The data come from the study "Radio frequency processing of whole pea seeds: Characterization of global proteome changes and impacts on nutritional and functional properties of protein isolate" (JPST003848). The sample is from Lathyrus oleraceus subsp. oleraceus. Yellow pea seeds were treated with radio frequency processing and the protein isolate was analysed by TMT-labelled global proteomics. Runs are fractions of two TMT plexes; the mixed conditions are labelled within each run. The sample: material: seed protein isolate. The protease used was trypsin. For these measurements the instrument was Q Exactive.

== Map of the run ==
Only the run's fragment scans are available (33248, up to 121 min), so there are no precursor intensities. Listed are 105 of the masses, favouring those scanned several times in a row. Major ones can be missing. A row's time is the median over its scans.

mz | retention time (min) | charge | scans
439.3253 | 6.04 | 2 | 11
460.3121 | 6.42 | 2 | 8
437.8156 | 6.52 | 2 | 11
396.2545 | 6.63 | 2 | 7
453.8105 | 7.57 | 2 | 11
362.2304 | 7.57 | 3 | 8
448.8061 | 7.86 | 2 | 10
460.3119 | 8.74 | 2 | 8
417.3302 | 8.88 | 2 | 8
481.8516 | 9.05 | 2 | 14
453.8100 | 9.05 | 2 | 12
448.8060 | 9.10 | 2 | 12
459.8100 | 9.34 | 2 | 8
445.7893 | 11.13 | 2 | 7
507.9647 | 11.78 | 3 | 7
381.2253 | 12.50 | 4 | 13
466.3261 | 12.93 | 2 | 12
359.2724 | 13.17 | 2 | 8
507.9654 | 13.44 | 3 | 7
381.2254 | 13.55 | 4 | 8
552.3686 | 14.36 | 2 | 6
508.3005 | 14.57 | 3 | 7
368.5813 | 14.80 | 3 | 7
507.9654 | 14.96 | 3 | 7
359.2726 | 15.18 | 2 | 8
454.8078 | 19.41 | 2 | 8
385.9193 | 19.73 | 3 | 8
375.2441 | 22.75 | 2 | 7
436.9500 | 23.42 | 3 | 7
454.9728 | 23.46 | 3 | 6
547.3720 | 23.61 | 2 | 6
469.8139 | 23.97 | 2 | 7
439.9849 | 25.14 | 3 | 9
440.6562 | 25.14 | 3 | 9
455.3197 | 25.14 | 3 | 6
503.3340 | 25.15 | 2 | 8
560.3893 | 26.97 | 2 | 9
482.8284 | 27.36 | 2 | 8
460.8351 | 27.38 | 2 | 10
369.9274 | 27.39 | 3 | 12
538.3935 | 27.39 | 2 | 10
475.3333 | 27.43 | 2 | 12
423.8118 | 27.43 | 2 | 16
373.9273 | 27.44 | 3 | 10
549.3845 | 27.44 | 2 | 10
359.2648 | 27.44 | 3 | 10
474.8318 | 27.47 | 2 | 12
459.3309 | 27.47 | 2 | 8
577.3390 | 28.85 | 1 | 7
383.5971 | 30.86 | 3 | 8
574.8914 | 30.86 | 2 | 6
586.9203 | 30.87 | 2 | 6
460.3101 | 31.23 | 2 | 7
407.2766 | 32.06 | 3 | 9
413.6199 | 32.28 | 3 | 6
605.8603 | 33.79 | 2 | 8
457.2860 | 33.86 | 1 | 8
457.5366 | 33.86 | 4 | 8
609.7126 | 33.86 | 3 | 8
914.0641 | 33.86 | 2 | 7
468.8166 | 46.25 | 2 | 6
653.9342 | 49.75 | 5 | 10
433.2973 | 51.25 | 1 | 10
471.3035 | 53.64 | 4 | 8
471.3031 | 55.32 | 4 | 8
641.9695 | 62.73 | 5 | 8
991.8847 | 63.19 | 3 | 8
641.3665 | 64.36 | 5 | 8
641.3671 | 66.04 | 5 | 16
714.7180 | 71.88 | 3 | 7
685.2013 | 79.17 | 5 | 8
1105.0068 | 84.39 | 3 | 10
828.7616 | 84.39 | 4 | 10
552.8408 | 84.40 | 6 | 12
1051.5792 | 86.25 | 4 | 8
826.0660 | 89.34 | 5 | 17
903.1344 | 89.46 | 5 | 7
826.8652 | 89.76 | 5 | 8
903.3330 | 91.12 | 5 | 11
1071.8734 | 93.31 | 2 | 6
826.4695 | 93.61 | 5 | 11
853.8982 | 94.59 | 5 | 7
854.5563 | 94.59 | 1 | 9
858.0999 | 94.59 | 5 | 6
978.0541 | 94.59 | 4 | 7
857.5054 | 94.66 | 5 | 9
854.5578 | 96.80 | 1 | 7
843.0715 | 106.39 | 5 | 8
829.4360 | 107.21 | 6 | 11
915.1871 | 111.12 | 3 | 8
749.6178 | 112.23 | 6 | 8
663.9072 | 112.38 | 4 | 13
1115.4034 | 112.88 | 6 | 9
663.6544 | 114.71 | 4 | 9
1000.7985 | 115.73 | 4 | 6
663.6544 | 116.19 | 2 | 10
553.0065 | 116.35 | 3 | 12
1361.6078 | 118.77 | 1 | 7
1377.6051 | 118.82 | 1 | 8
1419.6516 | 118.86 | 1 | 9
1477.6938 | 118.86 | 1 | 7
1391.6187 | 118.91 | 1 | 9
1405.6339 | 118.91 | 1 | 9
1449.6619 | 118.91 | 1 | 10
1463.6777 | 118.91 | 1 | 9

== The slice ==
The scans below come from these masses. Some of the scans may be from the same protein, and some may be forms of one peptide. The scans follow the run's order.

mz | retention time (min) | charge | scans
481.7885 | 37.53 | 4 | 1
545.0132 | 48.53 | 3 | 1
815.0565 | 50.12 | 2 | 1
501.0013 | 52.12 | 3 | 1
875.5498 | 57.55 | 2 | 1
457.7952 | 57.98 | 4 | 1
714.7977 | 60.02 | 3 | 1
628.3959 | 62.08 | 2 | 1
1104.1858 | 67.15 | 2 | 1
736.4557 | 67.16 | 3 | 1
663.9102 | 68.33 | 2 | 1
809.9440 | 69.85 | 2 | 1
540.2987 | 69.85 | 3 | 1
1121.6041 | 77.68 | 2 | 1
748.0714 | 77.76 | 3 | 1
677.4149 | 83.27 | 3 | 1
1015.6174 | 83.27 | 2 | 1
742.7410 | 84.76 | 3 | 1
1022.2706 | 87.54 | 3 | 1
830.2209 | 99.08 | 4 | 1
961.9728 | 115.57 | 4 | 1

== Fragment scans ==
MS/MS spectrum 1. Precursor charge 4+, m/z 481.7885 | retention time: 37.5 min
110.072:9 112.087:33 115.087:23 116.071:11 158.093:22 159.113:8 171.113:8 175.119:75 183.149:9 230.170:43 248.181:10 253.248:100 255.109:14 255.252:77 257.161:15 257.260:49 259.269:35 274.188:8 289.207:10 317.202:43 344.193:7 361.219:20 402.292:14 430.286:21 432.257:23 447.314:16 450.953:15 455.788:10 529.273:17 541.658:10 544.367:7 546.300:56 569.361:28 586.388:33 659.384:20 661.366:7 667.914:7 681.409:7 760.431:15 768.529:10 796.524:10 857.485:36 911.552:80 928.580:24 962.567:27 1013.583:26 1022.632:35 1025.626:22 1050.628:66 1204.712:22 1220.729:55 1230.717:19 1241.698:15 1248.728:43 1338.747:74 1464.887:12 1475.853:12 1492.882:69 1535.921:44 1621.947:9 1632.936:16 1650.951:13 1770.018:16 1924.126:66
Matched peaks: [(175.119, "y1 +R"), (274.188, "y2 +V"), (361.219, "y3 +S"), (432.257, "y4 +A"), (546.300, "y5 +N"), (659.384, "y6 +I"), (760.431, "y7 +T"), (857.485, "y8 +P"), (1013.583, "y9 +R"), (1241.698, "y11 +LD"), (1338.747, "y12 +P"), (317.202, "b1 +[TMT6plex]-S"), (430.286, "b2 +I"), (586.388, "b3 +R"), (796.524, "b5 +PL"), (911.552, "b6 +D"), (1492.882, "b11"), (1650.951, "b13 +AS"), (158.093, "y1-NH3"), (257.161, "y2-NH3"), (344.193, "y3-NH3"), (529.273, "y5-NH3"), (661.366, "y12-NH3(2+)"), (569.361, "b3-NH3"), (1050.628, "b7-NH3"), (1248.728, "b9-NH3"), (681.409, "b10-NH3(2+)"), (1475.853, "b11-NH3"), (1632.936, "b13-H2O"), (289.207, "a1"), (402.292, "a2"), (768.529, "a5"), (1464.887, "a11"), (962.567, "p(2+)"), (1924.126, "p"), (112.087, "imm R-NH3"), (230.170, "intact tag")]
Proposed peptide: [TMT6plex]-SIRPLDRPTINASVR
P(correct): 99%
Protein: Pyruvate dehydrogenase E1 component subunit beta, mitochondrial (P52904)

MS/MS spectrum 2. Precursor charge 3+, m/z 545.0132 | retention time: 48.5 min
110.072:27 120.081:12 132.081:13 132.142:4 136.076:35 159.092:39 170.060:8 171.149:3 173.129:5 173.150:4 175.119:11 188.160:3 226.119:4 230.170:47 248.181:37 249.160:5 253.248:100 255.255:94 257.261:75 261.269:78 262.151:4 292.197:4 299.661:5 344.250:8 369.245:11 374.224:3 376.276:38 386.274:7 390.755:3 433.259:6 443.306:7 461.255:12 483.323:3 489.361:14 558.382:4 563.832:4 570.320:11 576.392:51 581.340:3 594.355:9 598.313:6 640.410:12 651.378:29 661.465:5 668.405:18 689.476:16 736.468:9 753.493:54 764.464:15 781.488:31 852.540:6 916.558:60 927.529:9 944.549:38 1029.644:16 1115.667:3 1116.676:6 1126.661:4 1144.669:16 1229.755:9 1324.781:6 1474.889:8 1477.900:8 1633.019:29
Matched peaks: [(376.276, "y1 +K[TMT6plex]"), (489.361, "y2 +L"), (576.392, "y3 +S"), (689.476, "y4 +I"), (852.540, "y5 +Y"), (386.274, "b1 +[TMT6plex]-R"), (483.323, "b2 +P"), (668.405, "b4 +QG"), (781.488, "b5 +L"), (944.549, "b6 +Y"), (1144.669, "b8 +IS"), (558.382, "y3-H2O"), (1229.755, "y9-H2O"), (594.355, "b3-NH3"), (651.378, "b4-NH3"), (764.464, "b5-NH3"), (927.529, "b6-NH3"), (1126.661, "b8-H2O"), (563.832, "b8-H2O(2+)"), (640.410, "a4"), (753.493, "a5"), (916.558, "a6"), (1116.676, "a8"), (1633.019, "p"), (136.076, "imm Y"), (230.170, "intact tag")]
Proposed peptide: [TMT6plex]-RPQGLYISLK[TMT6plex]
P(correct): 99%
Protein: Malic enzyme (KIW84_070459, A0A9D4ZTM9)

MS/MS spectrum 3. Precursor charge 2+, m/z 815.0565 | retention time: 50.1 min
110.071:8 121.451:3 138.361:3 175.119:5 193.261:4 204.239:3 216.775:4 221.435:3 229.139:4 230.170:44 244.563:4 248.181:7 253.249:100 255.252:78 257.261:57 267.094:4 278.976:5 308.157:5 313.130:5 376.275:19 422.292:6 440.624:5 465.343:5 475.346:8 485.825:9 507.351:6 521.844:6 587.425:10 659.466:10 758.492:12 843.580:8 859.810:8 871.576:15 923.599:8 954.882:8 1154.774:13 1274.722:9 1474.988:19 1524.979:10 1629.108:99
Matched peaks: [(376.275, "y1 +K[TMT6plex]"), (475.346, "y2 +V"), (659.466, "y4 +AL"), (521.844, "y8(2+)"), (587.425, "b1 +[TMT6plex]-K[TMT6plex]"), (758.492, "b3 +GN"), (871.576, "b4 +I"), (485.825, "b5(2+) +V"), (1154.774, "b7 +AL"), (843.580, "a4"), (1629.108, "p"), (230.170, "intact tag")]
Proposed peptide: [TMT6plex]-K[TMT6plex]GNIVALVK[TMT6plex]
P(correct): 98%
Protein: Inosine-5'-monophosphate dehydrogenase (KIW84_032991, A0A9D4XX99)

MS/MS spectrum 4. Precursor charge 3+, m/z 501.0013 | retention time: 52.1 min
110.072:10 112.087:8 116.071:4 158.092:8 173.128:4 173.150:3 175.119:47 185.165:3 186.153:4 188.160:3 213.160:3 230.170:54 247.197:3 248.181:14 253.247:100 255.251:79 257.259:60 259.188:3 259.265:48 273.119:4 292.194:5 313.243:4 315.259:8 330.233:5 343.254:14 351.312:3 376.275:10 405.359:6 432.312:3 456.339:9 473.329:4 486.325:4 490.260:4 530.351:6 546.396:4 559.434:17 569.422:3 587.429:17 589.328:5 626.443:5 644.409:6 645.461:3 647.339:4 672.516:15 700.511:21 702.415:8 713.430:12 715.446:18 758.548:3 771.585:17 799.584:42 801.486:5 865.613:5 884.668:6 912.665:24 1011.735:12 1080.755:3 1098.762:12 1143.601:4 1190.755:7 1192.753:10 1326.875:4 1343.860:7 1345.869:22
Matched peaks: [(175.119, "y1 +R"), (490.260, "y4 +SLD"), (589.328, "y5 +V"), (702.415, "y6 +I"), (801.486, "y7 +V"), (587.429, "b1 +[TMT6plex]-K[TMT6plex]"), (700.511, "b2 +L"), (799.584, "b3 +V"), (912.665, "b4 +I"), (1011.735, "b5 +V"), (1098.762, "b6 +S"), (1326.875, "b8 +LD"), (158.092, "y1-NH3"), (273.119, "y2-NH3"), (1080.755, "b6-H2O"), (559.434, "a1"), (672.516, "a2"), (771.585, "a3"), (884.668, "a4"), (112.087, "imm R-NH3"), (230.170, "intact tag")]
Proposed peptide: [TMT6plex]-K[TMT6plex]LVIVSLDR
P(correct): 99%
Protein: Endoplasmic reticulum transmembrane protein (KIW84_075447, A0A9D4VVB5)

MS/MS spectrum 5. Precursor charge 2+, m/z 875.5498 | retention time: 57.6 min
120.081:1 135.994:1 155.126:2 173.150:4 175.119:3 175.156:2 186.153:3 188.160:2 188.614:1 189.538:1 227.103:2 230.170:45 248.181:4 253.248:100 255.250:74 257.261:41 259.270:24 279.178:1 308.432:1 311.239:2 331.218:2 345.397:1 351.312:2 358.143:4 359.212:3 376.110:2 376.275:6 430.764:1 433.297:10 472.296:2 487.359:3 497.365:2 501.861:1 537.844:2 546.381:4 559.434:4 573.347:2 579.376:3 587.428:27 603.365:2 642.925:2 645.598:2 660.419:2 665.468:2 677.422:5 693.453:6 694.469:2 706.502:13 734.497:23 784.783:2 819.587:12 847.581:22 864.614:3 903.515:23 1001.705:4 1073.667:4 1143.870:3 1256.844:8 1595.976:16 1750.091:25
Matched peaks: [(376.275, "y1 +K[TMT6plex]"), (433.297, "y2 +G"), (546.381, "y3 +I"), (677.422, "y4 +M"), (903.515, "y6 +PE"), (587.428, "b1 +[TMT6plex]-K[TMT6plex]"), (734.497, "b2 +F"), (847.581, "b3 +I"), (1073.667, "b5 +PE"), (559.434, "a1"), (706.502, "a2"), (819.587, "a3"), (1750.091, "p"), (358.143, "internal-PEM"), (120.081, "imm F"), (230.170, "intact tag")]
Proposed peptide: [TMT6plex]-K[TMT6plex]FIPEMIGK[TMT6plex]
P(correct): 99%
Protein: Small ribosomal subunit protein eS1 (KIW84_046421, A0A9D5AY71)

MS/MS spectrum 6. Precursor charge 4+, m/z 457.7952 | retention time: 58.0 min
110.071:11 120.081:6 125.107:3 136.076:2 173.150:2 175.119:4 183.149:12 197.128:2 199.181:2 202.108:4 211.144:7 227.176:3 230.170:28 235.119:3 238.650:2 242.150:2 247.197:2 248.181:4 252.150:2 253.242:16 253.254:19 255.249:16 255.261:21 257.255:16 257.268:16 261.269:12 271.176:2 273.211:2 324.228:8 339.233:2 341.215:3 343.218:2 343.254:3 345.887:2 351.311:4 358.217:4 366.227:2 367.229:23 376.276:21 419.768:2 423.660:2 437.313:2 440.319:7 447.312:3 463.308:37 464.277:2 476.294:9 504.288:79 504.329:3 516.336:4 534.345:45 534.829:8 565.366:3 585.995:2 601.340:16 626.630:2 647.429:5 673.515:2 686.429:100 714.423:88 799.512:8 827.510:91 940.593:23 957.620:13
Matched peaks: [(376.276, "y1 +K[TMT6plex]"), (463.308, "y2 +S"), (534.345, "y3 +A"), (647.429, "y4 +L"), (367.229, "b1 +[TMT6plex]-H"), (504.288, "b2 +H"), (601.340, "b3 +P"), (714.423, "b4 +I"), (827.510, "b5 +L"), (940.593, "b6 +L"), (534.829, "b7(2+) +Q"), (516.336, "y3-H2O"), (339.233, "a1"), (476.294, "a2"), (686.429, "a4"), (799.512, "a5"), (183.149, "internal-PI-CO"), (199.181, "internal-IL-CO"), (211.144, "internal-PI"), (227.176, "internal-IL"), (235.119, "internal-HP"), (242.150, "internal-LQ"), (324.228, "internal-PIL"), (437.313, "internal-PILL"), (110.071, "imm H"), (230.170, "intact tag")]
Proposed peptide: [TMT6plex]-HHPILLQLLASK[TMT6plex]
P(correct): 99%
Protein: Aspartyl aminopeptidase (KIW84_054054, A0A9D4WUR9)

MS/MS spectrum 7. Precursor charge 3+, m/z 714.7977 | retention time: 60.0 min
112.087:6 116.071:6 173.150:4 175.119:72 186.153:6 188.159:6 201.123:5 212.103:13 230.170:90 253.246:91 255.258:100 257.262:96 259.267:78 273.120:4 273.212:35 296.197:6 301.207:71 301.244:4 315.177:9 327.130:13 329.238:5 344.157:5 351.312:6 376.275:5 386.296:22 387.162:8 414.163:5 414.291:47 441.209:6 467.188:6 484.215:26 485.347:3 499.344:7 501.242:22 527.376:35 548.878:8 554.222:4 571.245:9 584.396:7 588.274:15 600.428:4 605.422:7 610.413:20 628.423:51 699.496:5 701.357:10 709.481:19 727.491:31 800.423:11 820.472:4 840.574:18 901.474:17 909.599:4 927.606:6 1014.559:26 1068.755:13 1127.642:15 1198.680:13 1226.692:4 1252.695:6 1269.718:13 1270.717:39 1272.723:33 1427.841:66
Matched peaks: [(376.275, "y1 +K[TMT6plex]"), (820.472, "y7"), (329.238, "b1 +[TMT6plex]-V"), (499.344, "b5(2+)"), (548.878, "b6(2+) +V"), (605.422, "b7(2+) +L"), (301.244, "a1"), (230.170, "intact tag")]
Proposed peptide: [TMT6plex]-VIK[TMT6plex]PTVLIGSSGVGK[TMT6plex]
P(correct): 90%
Protein: Malic enzyme (KIW84_070459, A0A9D4ZTM9)
Further peaks fit a co-eluting peptide: [TMT6plex]-AILTVLSPNDR/2 at m/z 714.43, with y1 175.119, b2 414.291, y4 501.242, b3 527.376, y5 588.274, b4 628.423, y6 701.357, b5 727.491, y7 800.423, b6 840.574, y8 901.474, b7 927.606, y9 1014.559, y10 1127.642

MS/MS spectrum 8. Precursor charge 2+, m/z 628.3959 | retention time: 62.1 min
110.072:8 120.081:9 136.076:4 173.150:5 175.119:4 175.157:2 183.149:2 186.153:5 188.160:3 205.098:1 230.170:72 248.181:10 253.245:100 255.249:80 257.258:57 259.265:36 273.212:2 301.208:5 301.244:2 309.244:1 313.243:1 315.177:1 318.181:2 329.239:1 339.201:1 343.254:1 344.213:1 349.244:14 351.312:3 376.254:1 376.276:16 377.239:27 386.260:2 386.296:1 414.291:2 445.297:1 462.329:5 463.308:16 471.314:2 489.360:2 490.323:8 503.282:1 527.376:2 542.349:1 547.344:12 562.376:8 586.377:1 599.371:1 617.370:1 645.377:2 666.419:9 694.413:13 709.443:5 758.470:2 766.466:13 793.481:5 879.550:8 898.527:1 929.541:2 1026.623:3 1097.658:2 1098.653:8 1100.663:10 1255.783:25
Matched peaks: [(376.276, "y1 +K[TMT6plex]"), (463.308, "y2 +S"), (562.376, "y3 +V"), (709.443, "y4 +F"), (766.466, "y5 +G"), (879.550, "y6 +I"), (377.239, "b1 +[TMT6plex]-F"), (490.323, "b2 +I"), (547.344, "b3 +G"), (694.413, "b4 +F"), (793.481, "b5 +V"), (445.297, "y2-H2O"), (349.244, "a1"), (462.329, "a2"), (666.419, "a4"), (1255.783, "p"), (318.181, "internal-IGF"), (120.081, "imm F"), (230.170, "intact tag")]
Proposed peptide: [TMT6plex]-FIGFVSK[TMT6plex]
P(correct): 99%
Protein: Inosine-5'-monophosphate dehydrogenase (KIW84_032991, A0A9D4XX99)

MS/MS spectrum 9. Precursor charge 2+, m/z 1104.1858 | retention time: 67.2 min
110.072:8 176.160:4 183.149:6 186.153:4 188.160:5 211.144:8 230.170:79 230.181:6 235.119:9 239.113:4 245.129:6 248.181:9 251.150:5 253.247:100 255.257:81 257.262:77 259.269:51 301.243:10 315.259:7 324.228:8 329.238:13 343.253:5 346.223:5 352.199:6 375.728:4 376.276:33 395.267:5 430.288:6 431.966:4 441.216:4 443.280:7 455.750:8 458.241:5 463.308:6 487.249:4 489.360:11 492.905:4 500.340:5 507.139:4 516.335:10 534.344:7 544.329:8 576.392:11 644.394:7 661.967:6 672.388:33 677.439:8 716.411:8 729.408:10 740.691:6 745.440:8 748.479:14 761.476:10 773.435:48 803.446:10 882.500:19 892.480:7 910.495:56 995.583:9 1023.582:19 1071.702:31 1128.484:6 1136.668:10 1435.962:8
Matched peaks: [(376.276, "y1 +K[TMT6plex]"), (489.360, "y2 +L"), (576.392, "y3 +S"), (677.439, "y4 +T"), (748.479, "y5 +A"), (1071.702, "y8 +PIL"), (329.238, "b1 +[TMT6plex]-V"), (443.280, "b2 +N"), (544.329, "b3 +T"), (672.388, "b4 +Q"), (773.435, "b5 +T"), (910.495, "b6 +H"), (1023.582, "b7 +L"), (1136.668, "b8 +L"), (892.480, "b6-H2O"), (301.243, "a1"), (516.335, "a3"), (644.394, "a4"), (745.440, "a5"), (882.500, "a6"), (995.583, "a7"), (324.228, "internal-LLP"), (352.199, "internal-THL"), (395.267, "internal-PILA"), (110.072, "imm H"), (230.170, "intact tag")]
Proposed peptide: [TMT6plex]-VNTQTHLLPILATSLK[TMT6plex]
P(correct): 99%
Protein: Aspartyl aminopeptidase (KIW84_054054, A0A9D4WUR9)

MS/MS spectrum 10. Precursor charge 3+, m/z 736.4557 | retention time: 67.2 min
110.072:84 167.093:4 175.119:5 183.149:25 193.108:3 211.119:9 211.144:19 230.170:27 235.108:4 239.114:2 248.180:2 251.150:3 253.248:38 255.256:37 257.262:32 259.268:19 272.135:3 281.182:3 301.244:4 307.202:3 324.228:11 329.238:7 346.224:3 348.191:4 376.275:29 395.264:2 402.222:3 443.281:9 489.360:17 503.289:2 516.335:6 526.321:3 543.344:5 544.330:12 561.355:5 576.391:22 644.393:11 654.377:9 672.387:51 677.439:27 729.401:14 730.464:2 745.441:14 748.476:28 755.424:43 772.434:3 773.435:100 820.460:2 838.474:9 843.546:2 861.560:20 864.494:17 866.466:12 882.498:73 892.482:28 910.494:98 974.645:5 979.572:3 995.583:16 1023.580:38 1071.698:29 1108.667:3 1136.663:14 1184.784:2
Same neutral mass as scan 9, in a different charge state and at about the same time. The peaks in common include that scan's b7, b8, y1, y2, y3, y4, y5 and y8.
Matched peaks: [(376.275, "y1 +K[TMT6plex]"), (489.360, "y2 +L"), (576.391, "y3 +S"), (677.439, "y4 +T"), (748.476, "y5 +A"), (861.560, "y6 +L"), (974.645, "y7 +I"), (1071.698, "y8 +P"), (1184.784, "y9 +L"), (329.238, "b1 +[TMT6plex]-V"), (443.281, "b2 +N"), (544.330, "b3 +T"), (672.387, "b4 +Q"), (773.435, "b5 +T"), (910.494, "b6 +H"), (1023.580, "b7 +L"), (1136.663, "b8 +L"), (843.546, "y6-H2O"), (526.321, "b3-H2O"), (654.377, "b4-H2O"), (755.424, "b5-H2O"), (892.482, "b6-H2O"), (503.289, "b7-H2O(2+)"), (301.244, "a1"), (516.335, "a3"), (644.393, "a4"), (745.441, "a5"), (882.498, "a6"), (995.583, "a7"), (1108.667, "a8"), (183.149, "internal-LP-CO"), (211.119, "internal-TH-CO"), (211.144, "internal-LP"), (239.114, "internal-TH"), (251.150, "internal-HL"), (324.228, "internal-LLP"), (395.264, "internal-PILA"), (110.072, "imm H"), (230.170, "intact tag")]
Proposed peptide: [TMT6plex]-VNTQTHLLPILATSLK[TMT6plex]
P(correct): 99%
Protein: Aspartyl aminopeptidase (KIW84_054054, A0A9D4WUR9)

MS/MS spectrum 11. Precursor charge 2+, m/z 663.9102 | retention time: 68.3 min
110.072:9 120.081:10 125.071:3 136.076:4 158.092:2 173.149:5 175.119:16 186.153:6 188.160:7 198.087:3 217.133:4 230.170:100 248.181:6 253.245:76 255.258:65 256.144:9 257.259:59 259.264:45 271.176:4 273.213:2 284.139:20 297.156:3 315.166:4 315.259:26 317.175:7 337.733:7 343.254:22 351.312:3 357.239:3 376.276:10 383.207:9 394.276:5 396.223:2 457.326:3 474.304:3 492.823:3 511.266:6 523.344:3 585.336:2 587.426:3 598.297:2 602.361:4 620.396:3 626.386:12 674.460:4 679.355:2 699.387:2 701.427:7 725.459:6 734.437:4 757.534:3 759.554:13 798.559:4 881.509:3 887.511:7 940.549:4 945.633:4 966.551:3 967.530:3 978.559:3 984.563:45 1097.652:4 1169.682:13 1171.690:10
Matched peaks: [(175.119, "y1 +R"), (474.304, "y4 +SVI"), (602.361, "y5 +Q"), (701.427, "y6 +V"), (887.511, "y7 +W"), (984.563, "y8 +P"), (343.254, "b1 +[TMT6plex]-L"), (626.386, "b3 +PW"), (725.459, "b4 +V"), (940.549, "b6 +QS"), (158.092, "y1-NH3"), (271.176, "y2-NH3"), (585.336, "y5-NH3"), (966.551, "y8-H2O"), (967.530, "y8-NH3"), (315.259, "a1"), (297.156, "internal-VQS-H2O"), (315.166, "internal-VQS"), (383.207, "internal-PWV"), (511.266, "internal-PWVQ"), (598.297, "internal-PWVQS"), (230.170, "intact tag")]
Proposed peptide: [TMT6plex]-LPWVQSVIR
P(correct): 99%
Protein: glutathione transferase (KIW84_040046, A0A9D4X6F4)

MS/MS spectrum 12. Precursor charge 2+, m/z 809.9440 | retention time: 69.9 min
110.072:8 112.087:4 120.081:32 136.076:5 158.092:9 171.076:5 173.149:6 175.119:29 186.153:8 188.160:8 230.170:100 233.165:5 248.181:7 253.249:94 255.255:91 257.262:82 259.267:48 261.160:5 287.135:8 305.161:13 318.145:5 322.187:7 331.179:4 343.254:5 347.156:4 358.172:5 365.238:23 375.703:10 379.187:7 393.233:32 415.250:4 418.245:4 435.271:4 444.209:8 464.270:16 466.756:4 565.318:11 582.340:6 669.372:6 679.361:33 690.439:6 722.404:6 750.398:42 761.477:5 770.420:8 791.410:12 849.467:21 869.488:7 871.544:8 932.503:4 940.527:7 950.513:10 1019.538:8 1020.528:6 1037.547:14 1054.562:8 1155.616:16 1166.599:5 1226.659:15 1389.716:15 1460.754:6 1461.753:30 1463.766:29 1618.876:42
Matched peaks: [(175.119, "y1 +R"), (322.187, "y2 +F"), (435.271, "y3 +I"), (582.340, "y4 +F"), (669.372, "y5 +S"), (770.420, "y6 +T"), (869.488, "y7 +V"), (940.527, "y8 +A"), (1054.562, "y9 +N"), (1155.616, "y10 +T"), (1226.659, "y11 +A"), (393.233, "b1 +[TMT6plex]-Y"), (464.270, "b2 +A"), (565.318, "b3 +T"), (679.361, "b4 +N"), (750.398, "b5 +A"), (849.467, "b6 +V"), (950.513, "b7 +T"), (1037.547, "b8 +S"), (158.092, "y1-NH3"), (305.161, "y2-NH3"), (418.245, "y3-NH3"), (932.503, "b7-H2O"), (1019.538, "b8-H2O"), (1020.528, "b8-NH3"), (1166.599, "b9-H2O"), (365.238, "a1"), (722.404, "a5"), (1618.876, "p"), (287.135, "internal-ATN"), (358.172, "internal-ATNA"), (112.087, "imm R-NH3"), (120.081, "imm F"), (136.076, "imm Y"), (230.170, "intact tag")]
Proposed peptide: [TMT6plex]-YATNAVTSFIFR
P(correct): 99%
Protein: Aspartyl aminopeptidase (KIW84_054054, A0A9D4WUR9)

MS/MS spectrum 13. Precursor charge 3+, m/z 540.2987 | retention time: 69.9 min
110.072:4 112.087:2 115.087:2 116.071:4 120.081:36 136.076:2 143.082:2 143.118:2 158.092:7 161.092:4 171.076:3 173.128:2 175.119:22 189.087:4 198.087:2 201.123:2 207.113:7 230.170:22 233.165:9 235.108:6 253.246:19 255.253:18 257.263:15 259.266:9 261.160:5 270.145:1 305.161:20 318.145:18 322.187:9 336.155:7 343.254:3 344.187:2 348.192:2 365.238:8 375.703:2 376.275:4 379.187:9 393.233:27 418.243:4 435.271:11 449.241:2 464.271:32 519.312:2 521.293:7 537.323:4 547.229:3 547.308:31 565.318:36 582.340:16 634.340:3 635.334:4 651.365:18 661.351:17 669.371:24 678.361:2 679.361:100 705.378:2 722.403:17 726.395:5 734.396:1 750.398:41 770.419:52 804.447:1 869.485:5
The same neutral mass as scan 12, at another charge and at about the same time. The peaks in common include scan 12's b5, y1, y2, y3, y4, y5, y6 and y7.
Matched peaks: [(175.119, "y1 +R"), (322.187, "y2 +F"), (435.271, "y3 +I"), (582.340, "y4 +F"), (669.371, "y5 +S"), (770.419, "y6 +T"), (869.485, "y7 +V"), (393.233, "b1 +[TMT6plex]-Y"), (464.271, "b2 +A"), (565.318, "b3 +T"), (679.361, "b4 +N"), (750.398, "b5 +A"), (158.092, "y1-NH3"), (305.161, "y2-NH3"), (418.243, "y3-NH3"), (651.365, "y5-H2O"), (547.308, "b3-H2O"), (661.351, "b4-H2O"), (365.238, "a1"), (537.323, "a3"), (722.403, "a5"), (161.092, "internal-TS-CO"), (171.076, "internal-TS-H2O"), (173.128, "internal-VT-CO"), (189.087, "internal-TS"), (201.123, "internal-VT"), (207.113, "internal-SF-CO"), (233.165, "internal-FI-CO"), (235.108, "internal-SF"), (261.160, "internal-FI"), (318.145, "internal-TSF-H2O"), (336.155, "internal-TSF"), (348.192, "internal-SFI"), (449.241, "internal-TSFI"), (112.087, "imm R-NH3"), (120.081, "imm F"), (136.076, "imm Y"), (230.170, "intact tag")]
Proposed peptide: [TMT6plex]-YATNAVTSFIFR
P(correct): 99%
Protein: Aspartyl aminopeptidase (KIW84_054054, A0A9D4WUR9)

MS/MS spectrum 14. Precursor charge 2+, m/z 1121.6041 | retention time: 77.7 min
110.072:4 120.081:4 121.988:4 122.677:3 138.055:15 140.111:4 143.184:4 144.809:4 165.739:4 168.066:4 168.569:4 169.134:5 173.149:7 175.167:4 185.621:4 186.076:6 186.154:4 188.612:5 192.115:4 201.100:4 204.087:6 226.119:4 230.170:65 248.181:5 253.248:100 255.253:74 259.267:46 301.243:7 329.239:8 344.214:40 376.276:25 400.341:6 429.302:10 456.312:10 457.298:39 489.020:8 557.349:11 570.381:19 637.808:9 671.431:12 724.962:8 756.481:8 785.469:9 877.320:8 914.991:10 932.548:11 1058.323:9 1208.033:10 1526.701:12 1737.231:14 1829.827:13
Matched peaks: [(376.276, "y1 +K[TMT6plex]"), (344.214, "b1 +[TMT6plex]-N"), (457.298, "b2 +L"), (570.381, "b3 +L"), (671.431, "b4 +T"), (785.469, "b5 +N"), (932.548, "b6 +F"), (429.302, "a2"), (120.081, "imm F"), (230.170, "intact tag")]
Proposed peptide: [TMT6plex]-NLLTNFWGM[Oxidation]NLTTDK[TMT6plex]
P(correct): 99%
Protein: a variant or close relative of Small ribosomal subunit protein eS1 (KIW84_046421, A0A9D5AY71)

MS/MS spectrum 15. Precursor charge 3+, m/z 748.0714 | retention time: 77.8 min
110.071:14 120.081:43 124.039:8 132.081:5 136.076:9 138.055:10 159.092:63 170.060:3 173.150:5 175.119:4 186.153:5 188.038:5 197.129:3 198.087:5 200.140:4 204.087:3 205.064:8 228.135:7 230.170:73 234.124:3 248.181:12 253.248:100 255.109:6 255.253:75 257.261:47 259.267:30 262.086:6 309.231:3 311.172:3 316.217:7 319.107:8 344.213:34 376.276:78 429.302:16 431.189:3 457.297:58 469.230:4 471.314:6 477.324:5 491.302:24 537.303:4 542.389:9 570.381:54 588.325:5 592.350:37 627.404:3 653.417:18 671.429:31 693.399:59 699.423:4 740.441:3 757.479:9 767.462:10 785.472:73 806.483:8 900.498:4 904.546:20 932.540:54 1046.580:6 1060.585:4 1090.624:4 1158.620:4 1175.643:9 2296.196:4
The same neutral mass as scan 14, at another charge and at about the same time. The peaks in common include that scan's b1, b2, b3, b4, b5, b6 and y1.
Matched peaks: [(376.276, "y1 +K[TMT6plex]"), (491.302, "y2 +D"), (592.350, "y3 +T"), (693.399, "y4 +T"), (806.483, "y5 +L"), (344.213, "b1 +[TMT6plex]-N"), (457.297, "b2 +L"), (570.381, "b3 +L"), (671.429, "b4 +T"), (785.472, "b5 +N"), (932.540, "b6 +F"), (1175.643, "b8 +WG"), (1060.585, "y8-CH4SO"), (653.417, "b4-H2O"), (767.462, "b5-H2O"), (1158.620, "b8-NH3"), (316.217, "a1"), (429.302, "a2"), (542.389, "a3"), (757.479, "a5"), (904.546, "a6"), (200.140, "internal-NL-CO"), (205.064, "internal-GM[Oxidation]"), (228.135, "internal-NL"), (262.086, "internal-M[Oxidation]N"), (319.107, "internal-GM[Oxidation]N"), (120.081, "imm F"), (159.092, "imm W"), (230.170, "intact tag")]
Proposed peptide: [TMT6plex]-NLLTNFWGM[Oxidation]NLTTDK[TMT6plex]
P(correct): 99%
Protein: a variant or close relative of Small ribosomal subunit protein eS1 (KIW84_046421, A0A9D5AY71)

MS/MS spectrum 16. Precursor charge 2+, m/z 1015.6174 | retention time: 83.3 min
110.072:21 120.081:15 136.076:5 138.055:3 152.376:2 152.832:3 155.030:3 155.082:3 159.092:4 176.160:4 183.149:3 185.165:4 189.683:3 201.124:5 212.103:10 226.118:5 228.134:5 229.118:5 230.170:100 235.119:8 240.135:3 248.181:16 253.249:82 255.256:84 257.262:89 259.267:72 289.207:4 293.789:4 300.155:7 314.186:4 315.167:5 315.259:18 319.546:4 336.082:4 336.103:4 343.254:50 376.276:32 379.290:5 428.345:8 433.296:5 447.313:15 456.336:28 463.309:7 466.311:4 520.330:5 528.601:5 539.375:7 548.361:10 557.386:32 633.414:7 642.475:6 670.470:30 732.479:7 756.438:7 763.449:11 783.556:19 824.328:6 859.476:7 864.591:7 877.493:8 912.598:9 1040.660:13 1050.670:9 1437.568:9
Matched peaks: [(376.276, "y1 +K[TMT6plex]"), (447.313, "y2 +A"), (548.361, "y3 +T"), (763.449, "y5 +SQ"), (877.493, "y6 +N"), (343.254, "b1 +[TMT6plex]-L"), (456.336, "b2 +I"), (557.386, "b3 +T"), (670.470, "b4 +L"), (783.556, "b5 +L"), (912.598, "b6 +E"), (1040.660, "b7 +Q"), (859.476, "y6-H2O"), (539.375, "b3-H2O"), (315.259, "a1"), (428.345, "a2"), (642.475, "a4"), (315.167, "internal-INS"), (230.170, "intact tag")]
Proposed peptide: [TMT6plex]-LITLLEQINSQTAK[TMT6plex]
P(correct): 99%
Protein: Uncharacterized protein (KIW84_072357, A0A9D4ZU88)

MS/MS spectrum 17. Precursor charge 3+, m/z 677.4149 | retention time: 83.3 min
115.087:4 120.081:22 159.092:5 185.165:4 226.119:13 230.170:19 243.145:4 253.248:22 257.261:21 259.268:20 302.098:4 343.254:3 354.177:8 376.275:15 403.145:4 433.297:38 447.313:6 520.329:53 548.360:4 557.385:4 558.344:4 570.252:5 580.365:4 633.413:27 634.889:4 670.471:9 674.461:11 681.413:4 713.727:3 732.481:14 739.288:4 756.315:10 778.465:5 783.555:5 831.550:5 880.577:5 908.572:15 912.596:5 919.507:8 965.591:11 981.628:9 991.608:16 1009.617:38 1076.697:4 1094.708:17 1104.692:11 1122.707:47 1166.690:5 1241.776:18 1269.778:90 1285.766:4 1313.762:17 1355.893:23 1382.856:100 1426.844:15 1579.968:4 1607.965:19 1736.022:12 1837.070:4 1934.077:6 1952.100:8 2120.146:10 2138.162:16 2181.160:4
The same neutral mass as scan 16, in a different charge state and at about the same time. Shared peaks include scan 16's b1, b3, b4, b5, b6, y1, y2 and y3.
Matched peaks: [(376.275, "y1 +K[TMT6plex]"), (447.313, "y2 +A"), (548.360, "y3 +T"), (343.254, "b1 +[TMT6plex]-L"), (557.385, "b3 +IT"), (670.471, "b4 +L"), (783.555, "b5 +L"), (912.596, "b6 +E"), (230.170, "intact tag")]
Proposed peptide: [TMT6plex]-LITLLEQINSQTAK[TMT6plex]
P(correct): 90%
Protein: Uncharacterized protein (KIW84_072357, A0A9D4ZU88)

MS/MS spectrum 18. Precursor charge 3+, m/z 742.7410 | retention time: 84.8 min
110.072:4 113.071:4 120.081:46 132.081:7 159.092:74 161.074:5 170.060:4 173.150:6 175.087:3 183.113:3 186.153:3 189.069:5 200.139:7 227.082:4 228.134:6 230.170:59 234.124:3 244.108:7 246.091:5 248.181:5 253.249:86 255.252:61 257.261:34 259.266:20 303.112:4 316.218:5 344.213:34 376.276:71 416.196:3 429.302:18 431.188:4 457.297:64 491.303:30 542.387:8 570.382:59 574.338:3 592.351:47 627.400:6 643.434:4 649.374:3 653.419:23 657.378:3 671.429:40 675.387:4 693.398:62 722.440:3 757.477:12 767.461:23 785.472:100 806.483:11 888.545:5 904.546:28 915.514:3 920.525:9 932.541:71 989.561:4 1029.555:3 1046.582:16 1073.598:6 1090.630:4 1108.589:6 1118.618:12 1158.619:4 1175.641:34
Against scan 15, this peptide measures about 15.99 Da lighter. Recurring here: that scan's b5, b6, b8, y1, y2, y3, y4 and y5.
Matched peaks: [(376.276, "y1 +K[TMT6plex]"), (491.303, "y2 +D"), (592.351, "y3 +T"), (693.398, "y4 +T"), (806.483, "y5 +L"), (920.525, "y6 +N"), (1108.589, "y8 +GM"), (344.213, "b1 +[TMT6plex]-N"), (457.297, "b2 +L"), (570.382, "b3 +L"), (671.429, "b4 +T"), (785.472, "b5 +N"), (932.541, "b6 +F"), (1118.618, "b7 +W"), (1175.641, "b8 +G"), (574.338, "y3-H2O"), (675.387, "y4-H2O"), (653.419, "b4-H2O"), (767.461, "b5-H2O"), (915.514, "b6-NH3"), (1158.619, "b8-NH3"), (316.218, "a1"), (429.302, "a2"), (542.387, "a3"), (643.434, "a4"), (757.477, "a5"), (904.546, "a6"), (1090.630, "a7"), (161.074, "internal-GM-CO"), (189.069, "internal-GM"), (200.139, "internal-NL-CO"), (228.134, "internal-NL"), (244.108, "internal-WG"), (246.091, "internal-MN"), (303.112, "internal-GMN"), (416.196, "internal-GMNL"), (120.081, "imm F"), (159.092, "imm W"), (230.170, "intact tag")]
Proposed peptide: [TMT6plex]-NLLTNFWGMNLTTDK[TMT6plex]
P(correct): 99%
Protein: a variant or close relative of Small ribosomal subunit protein eS1 (KIW84_046421, A0A9D5AY71)

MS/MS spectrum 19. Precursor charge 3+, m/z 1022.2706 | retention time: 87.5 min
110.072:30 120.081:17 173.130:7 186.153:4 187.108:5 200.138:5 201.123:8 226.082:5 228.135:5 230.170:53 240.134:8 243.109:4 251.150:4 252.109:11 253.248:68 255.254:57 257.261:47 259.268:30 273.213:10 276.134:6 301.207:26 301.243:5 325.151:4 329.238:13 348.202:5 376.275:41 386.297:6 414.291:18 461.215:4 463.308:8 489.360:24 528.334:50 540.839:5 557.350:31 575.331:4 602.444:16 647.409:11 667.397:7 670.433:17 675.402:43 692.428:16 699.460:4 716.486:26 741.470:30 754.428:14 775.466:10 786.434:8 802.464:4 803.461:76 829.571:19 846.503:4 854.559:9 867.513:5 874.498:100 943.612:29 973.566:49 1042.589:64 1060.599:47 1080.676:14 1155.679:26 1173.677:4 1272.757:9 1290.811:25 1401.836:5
Matched peaks: [(376.275, "y1 +K[TMT6plex]"), (489.360, "y2 +L"), (602.444, "y3 +L"), (716.486, "y4 +N"), (829.571, "y5 +L"), (943.612, "y6 +N"), (1080.676, "y7 +H"), (540.839, "y7(2+)"), (1290.811, "y9 +PL"), (301.207, "b1 +[TMT6plex]-A"), (414.291, "b2 +I"), (528.334, "b3 +N"), (675.402, "b4 +F"), (803.461, "b5 +Q"), (874.498, "b6 +A"), (973.566, "b7 +V"), (1060.599, "b8 +S"), (1173.677, "b9 +I"), (1272.757, "b10 +V"), (699.460, "y4-NH3"), (1401.836, "y10-NH3"), (786.434, "b5-NH3"), (1042.589, "b8-H2O"), (1155.679, "b9-H2O"), (273.213, "a1"), (386.297, "a2"), (647.409, "a4"), (775.466, "a5"), (846.503, "a6"), (173.130, "internal-SI-CO"), (187.108, "internal-VS"), (200.138, "internal-IN-CO"), (201.123, "internal-SI"), (228.135, "internal-IN"), (251.150, "internal-LH"), (252.109, "internal-HN"), (276.134, "internal-FQ"), (348.202, "internal-PLH"), (461.215, "internal-NFQA"), (575.331, "internal-PLHNL"), (110.072, "imm H"), (120.081, "imm F"), (230.170, "intact tag")]
Proposed peptide: [TMT6plex]-AINFQAVSIVSSSIQPLHNLNLLK[TMT6plex]
P(correct): 99%
Protein: glutathione transferase (KIW84_040046, A0A9D4X6F4)

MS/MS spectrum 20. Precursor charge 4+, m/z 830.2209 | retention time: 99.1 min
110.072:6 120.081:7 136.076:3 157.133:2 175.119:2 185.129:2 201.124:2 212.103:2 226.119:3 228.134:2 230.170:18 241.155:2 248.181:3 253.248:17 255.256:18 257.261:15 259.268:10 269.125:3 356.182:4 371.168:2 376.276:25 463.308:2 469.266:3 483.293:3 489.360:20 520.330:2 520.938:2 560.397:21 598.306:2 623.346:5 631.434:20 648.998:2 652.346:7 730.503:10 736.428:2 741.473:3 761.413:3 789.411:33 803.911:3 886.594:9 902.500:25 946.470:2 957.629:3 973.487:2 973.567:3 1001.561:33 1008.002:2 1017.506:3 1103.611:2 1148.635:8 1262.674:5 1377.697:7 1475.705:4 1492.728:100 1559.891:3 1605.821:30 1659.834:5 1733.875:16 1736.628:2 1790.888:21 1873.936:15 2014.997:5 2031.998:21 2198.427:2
Matched peaks: [(376.276, "y1 +K[TMT6plex]"), (489.360, "y2 +L"), (560.397, "y3 +A"), (631.434, "y4 +A"), (730.503, "y5 +V"), (886.594, "y7 +GV"), (957.629, "y8 +A"), (652.346, "b4"), (789.411, "b5 +H"), (902.500, "b6 +L"), (1001.561, "b7 +V"), (1148.635, "b8 +F"), (1262.674, "b9 +N"), (1377.697, "b10 +D"), (1492.728, "b11 +D"), (1605.821, "b12 +I"), (1733.875, "b13 +Q"), (1790.888, "b14 +G"), (946.470, "b15(2+) +T"), (1475.705, "b11-NH3"), (1873.936, "b15-H2O"), (973.487, "b16-NH3(2+)"), (2031.998, "b17-H2O"), (761.413, "a5"), (973.567, "a7"), (157.133, "internal-LA-CO"), (185.129, "internal-LA"), (228.134, "internal-AGV"), (110.072, "imm H"), (120.081, "imm F"), (136.076, "imm Y"), (230.170, "intact tag")]
Proposed peptide: [TMT6plex]-YGTTHLVFNDDIQGTASVVLAGVVAALK[TMT6plex]
P(correct): 99%
Protein: Malic enzyme (KIW84_070459, A0A9D4ZTM9)

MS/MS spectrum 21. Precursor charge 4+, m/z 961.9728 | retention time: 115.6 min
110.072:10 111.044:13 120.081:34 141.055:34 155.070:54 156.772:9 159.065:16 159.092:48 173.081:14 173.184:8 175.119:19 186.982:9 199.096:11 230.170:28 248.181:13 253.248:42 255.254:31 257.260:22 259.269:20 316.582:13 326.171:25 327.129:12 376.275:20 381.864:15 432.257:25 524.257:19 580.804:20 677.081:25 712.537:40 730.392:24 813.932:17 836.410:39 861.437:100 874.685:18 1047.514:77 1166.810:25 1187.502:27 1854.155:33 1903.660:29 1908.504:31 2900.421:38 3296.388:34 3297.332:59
Matched peaks: [(175.119, "y1 +R"), (432.257, "y4 +ASV"), (836.410, "y8"), (730.392, "b5"), (861.437, "b6 +M"), (1047.514, "b7 +W"), (524.257, "y10-NH3(2+)"), (120.081, "imm F"), (159.092, "imm W"), (230.170, "intact tag")]
Proposed peptide: [+229.1629]-GNLDTMWLETLMALIGEQFGDSEDIC[+45.9877]GVVASVR
P(correct): 60%
Protein: Eukaryotic translation initiation factor isoform 4E (eIF4Eiso, A0EXV1), if the peptide is right

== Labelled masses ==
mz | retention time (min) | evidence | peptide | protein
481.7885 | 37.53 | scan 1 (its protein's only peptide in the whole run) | [TMT6plex]-SIRPLDRPTINASVR | Pyruvate dehydrogenase E1 component subunit beta, mitochondrial (P52904) (rests on one peptide)
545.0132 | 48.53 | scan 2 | [TMT6plex]-RPQGLYISLK[TMT6plex] | Malic enzyme (A0A9D4ZTM9)
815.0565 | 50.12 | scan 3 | [TMT6plex]-K[TMT6plex]GNIVALVK[TMT6plex] | Inosine-5'-monophosphate dehydrogenase (A0A9D4XX99)
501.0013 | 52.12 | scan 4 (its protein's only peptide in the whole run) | [TMT6plex]-K[TMT6plex]LVIVSLDR | Endoplasmic reticulum transmembrane protein (A0A9D4VVB5) (rests on one peptide)
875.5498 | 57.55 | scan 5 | [TMT6plex]-K[TMT6plex]FIPEMIGK[TMT6plex] | Small ribosomal subunit protein eS1 (A0A9D5AY71)
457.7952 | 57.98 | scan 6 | [TMT6plex]-HHPILLQLLASK[TMT6plex] | Aspartyl aminopeptidase (A0A9D4WUR9)
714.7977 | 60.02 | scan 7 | [TMT6plex]-VIK[TMT6plex]PTVLIGSSGVGK[TMT6plex] | Malic enzyme (A0A9D4ZTM9)
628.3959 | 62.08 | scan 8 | [TMT6plex]-FIGFVSK[TMT6plex] | Inosine-5'-monophosphate dehydrogenase (A0A9D4XX99)
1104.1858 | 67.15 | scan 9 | [TMT6plex]-VNTQTHLLPILATSLK[TMT6plex] | Aspartyl aminopeptidase (A0A9D4WUR9)
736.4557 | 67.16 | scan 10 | [TMT6plex]-VNTQTHLLPILATSLK[TMT6plex] | Aspartyl aminopeptidase (A0A9D4WUR9)
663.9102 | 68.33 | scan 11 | [TMT6plex]-LPWVQSVIR | glutathione transferase (A0A9D4X6F4)
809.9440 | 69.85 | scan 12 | [TMT6plex]-YATNAVTSFIFR | Aspartyl aminopeptidase (A0A9D4WUR9)
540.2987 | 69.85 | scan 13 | [TMT6plex]-YATNAVTSFIFR | Aspartyl aminopeptidase (A0A9D4WUR9)
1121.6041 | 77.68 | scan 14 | [TMT6plex]-NLLTNFWGM[Oxidation]NLTTDK[TMT6plex] | a variant or close relative of Small ribosomal subunit protein eS1 (A0A9D5AY71)
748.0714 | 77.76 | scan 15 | [TMT6plex]-NLLTNFWGM[Oxidation]NLTTDK[TMT6plex] | a variant or close relative of Small ribosomal subunit protein eS1 (A0A9D5AY71)
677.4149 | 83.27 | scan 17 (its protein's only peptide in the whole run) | [TMT6plex]-LITLLEQINSQTAK[TMT6plex] | Uncharacterized protein (A0A9D4ZU88) (rests on one peptide)
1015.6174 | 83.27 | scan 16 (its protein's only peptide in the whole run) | [TMT6plex]-LITLLEQINSQTAK[TMT6plex] | Uncharacterized protein (A0A9D4ZU88) (rests on one peptide)
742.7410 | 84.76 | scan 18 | [TMT6plex]-NLLTNFWGMNLTTDK[TMT6plex] | a variant or close relative of Small ribosomal subunit protein eS1 (A0A9D5AY71)
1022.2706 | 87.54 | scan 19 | [TMT6plex]-AINFQAVSIVSSSIQPLHNLNLLK[TMT6plex] | glutathione transferase (A0A9D4X6F4)
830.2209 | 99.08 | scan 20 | [TMT6plex]-YGTTHLVFNDDIQGTASVVLAGVVAALK[TMT6plex] | Malic enzyme (A0A9D4ZTM9)
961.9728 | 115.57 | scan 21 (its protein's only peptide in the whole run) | [+229.1629]-GNLDTMWLETLMALIGEQFGDSEDIC[+45.9877]GVVASVR (uncertain) | eIF4Eiso, if the peptide is right (rests on one peptide)

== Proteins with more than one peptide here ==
- Scans 2, 7 and 20: 3 peptides of Malic enzyme (KIW84_070459, A0A9D4ZTM9). These scans cover residues 184-193, 324-351 and 437-451 of its 619 residues.
- Scans 3 and 8: 2 peptides of Inosine-5'-monophosphate dehydrogenase (KIW84_032991, A0A9D4XX99). These scans cover residues 145-151 and 192-200 of its 502 residues.
- Scans 5, 14, 15 and 18: 2 peptides of Small ribosomal subunit protein eS1 (KIW84_046421, A0A9D5AY71) or of its close relatives.
- Scans 6, 9, 10, 12 and 13: 3 peptides of Aspartyl aminopeptidase (KIW84_054054, A0A9D4WUR9). These scans cover residues 176-191, 226-237 and 392-403 of its 487 residues.
- Scans 11 and 19: 2 peptides of glutathione transferase (KIW84_040046, A0A9D4X6F4). These scans cover residues 147-170 and 182-190 of its 271 residues.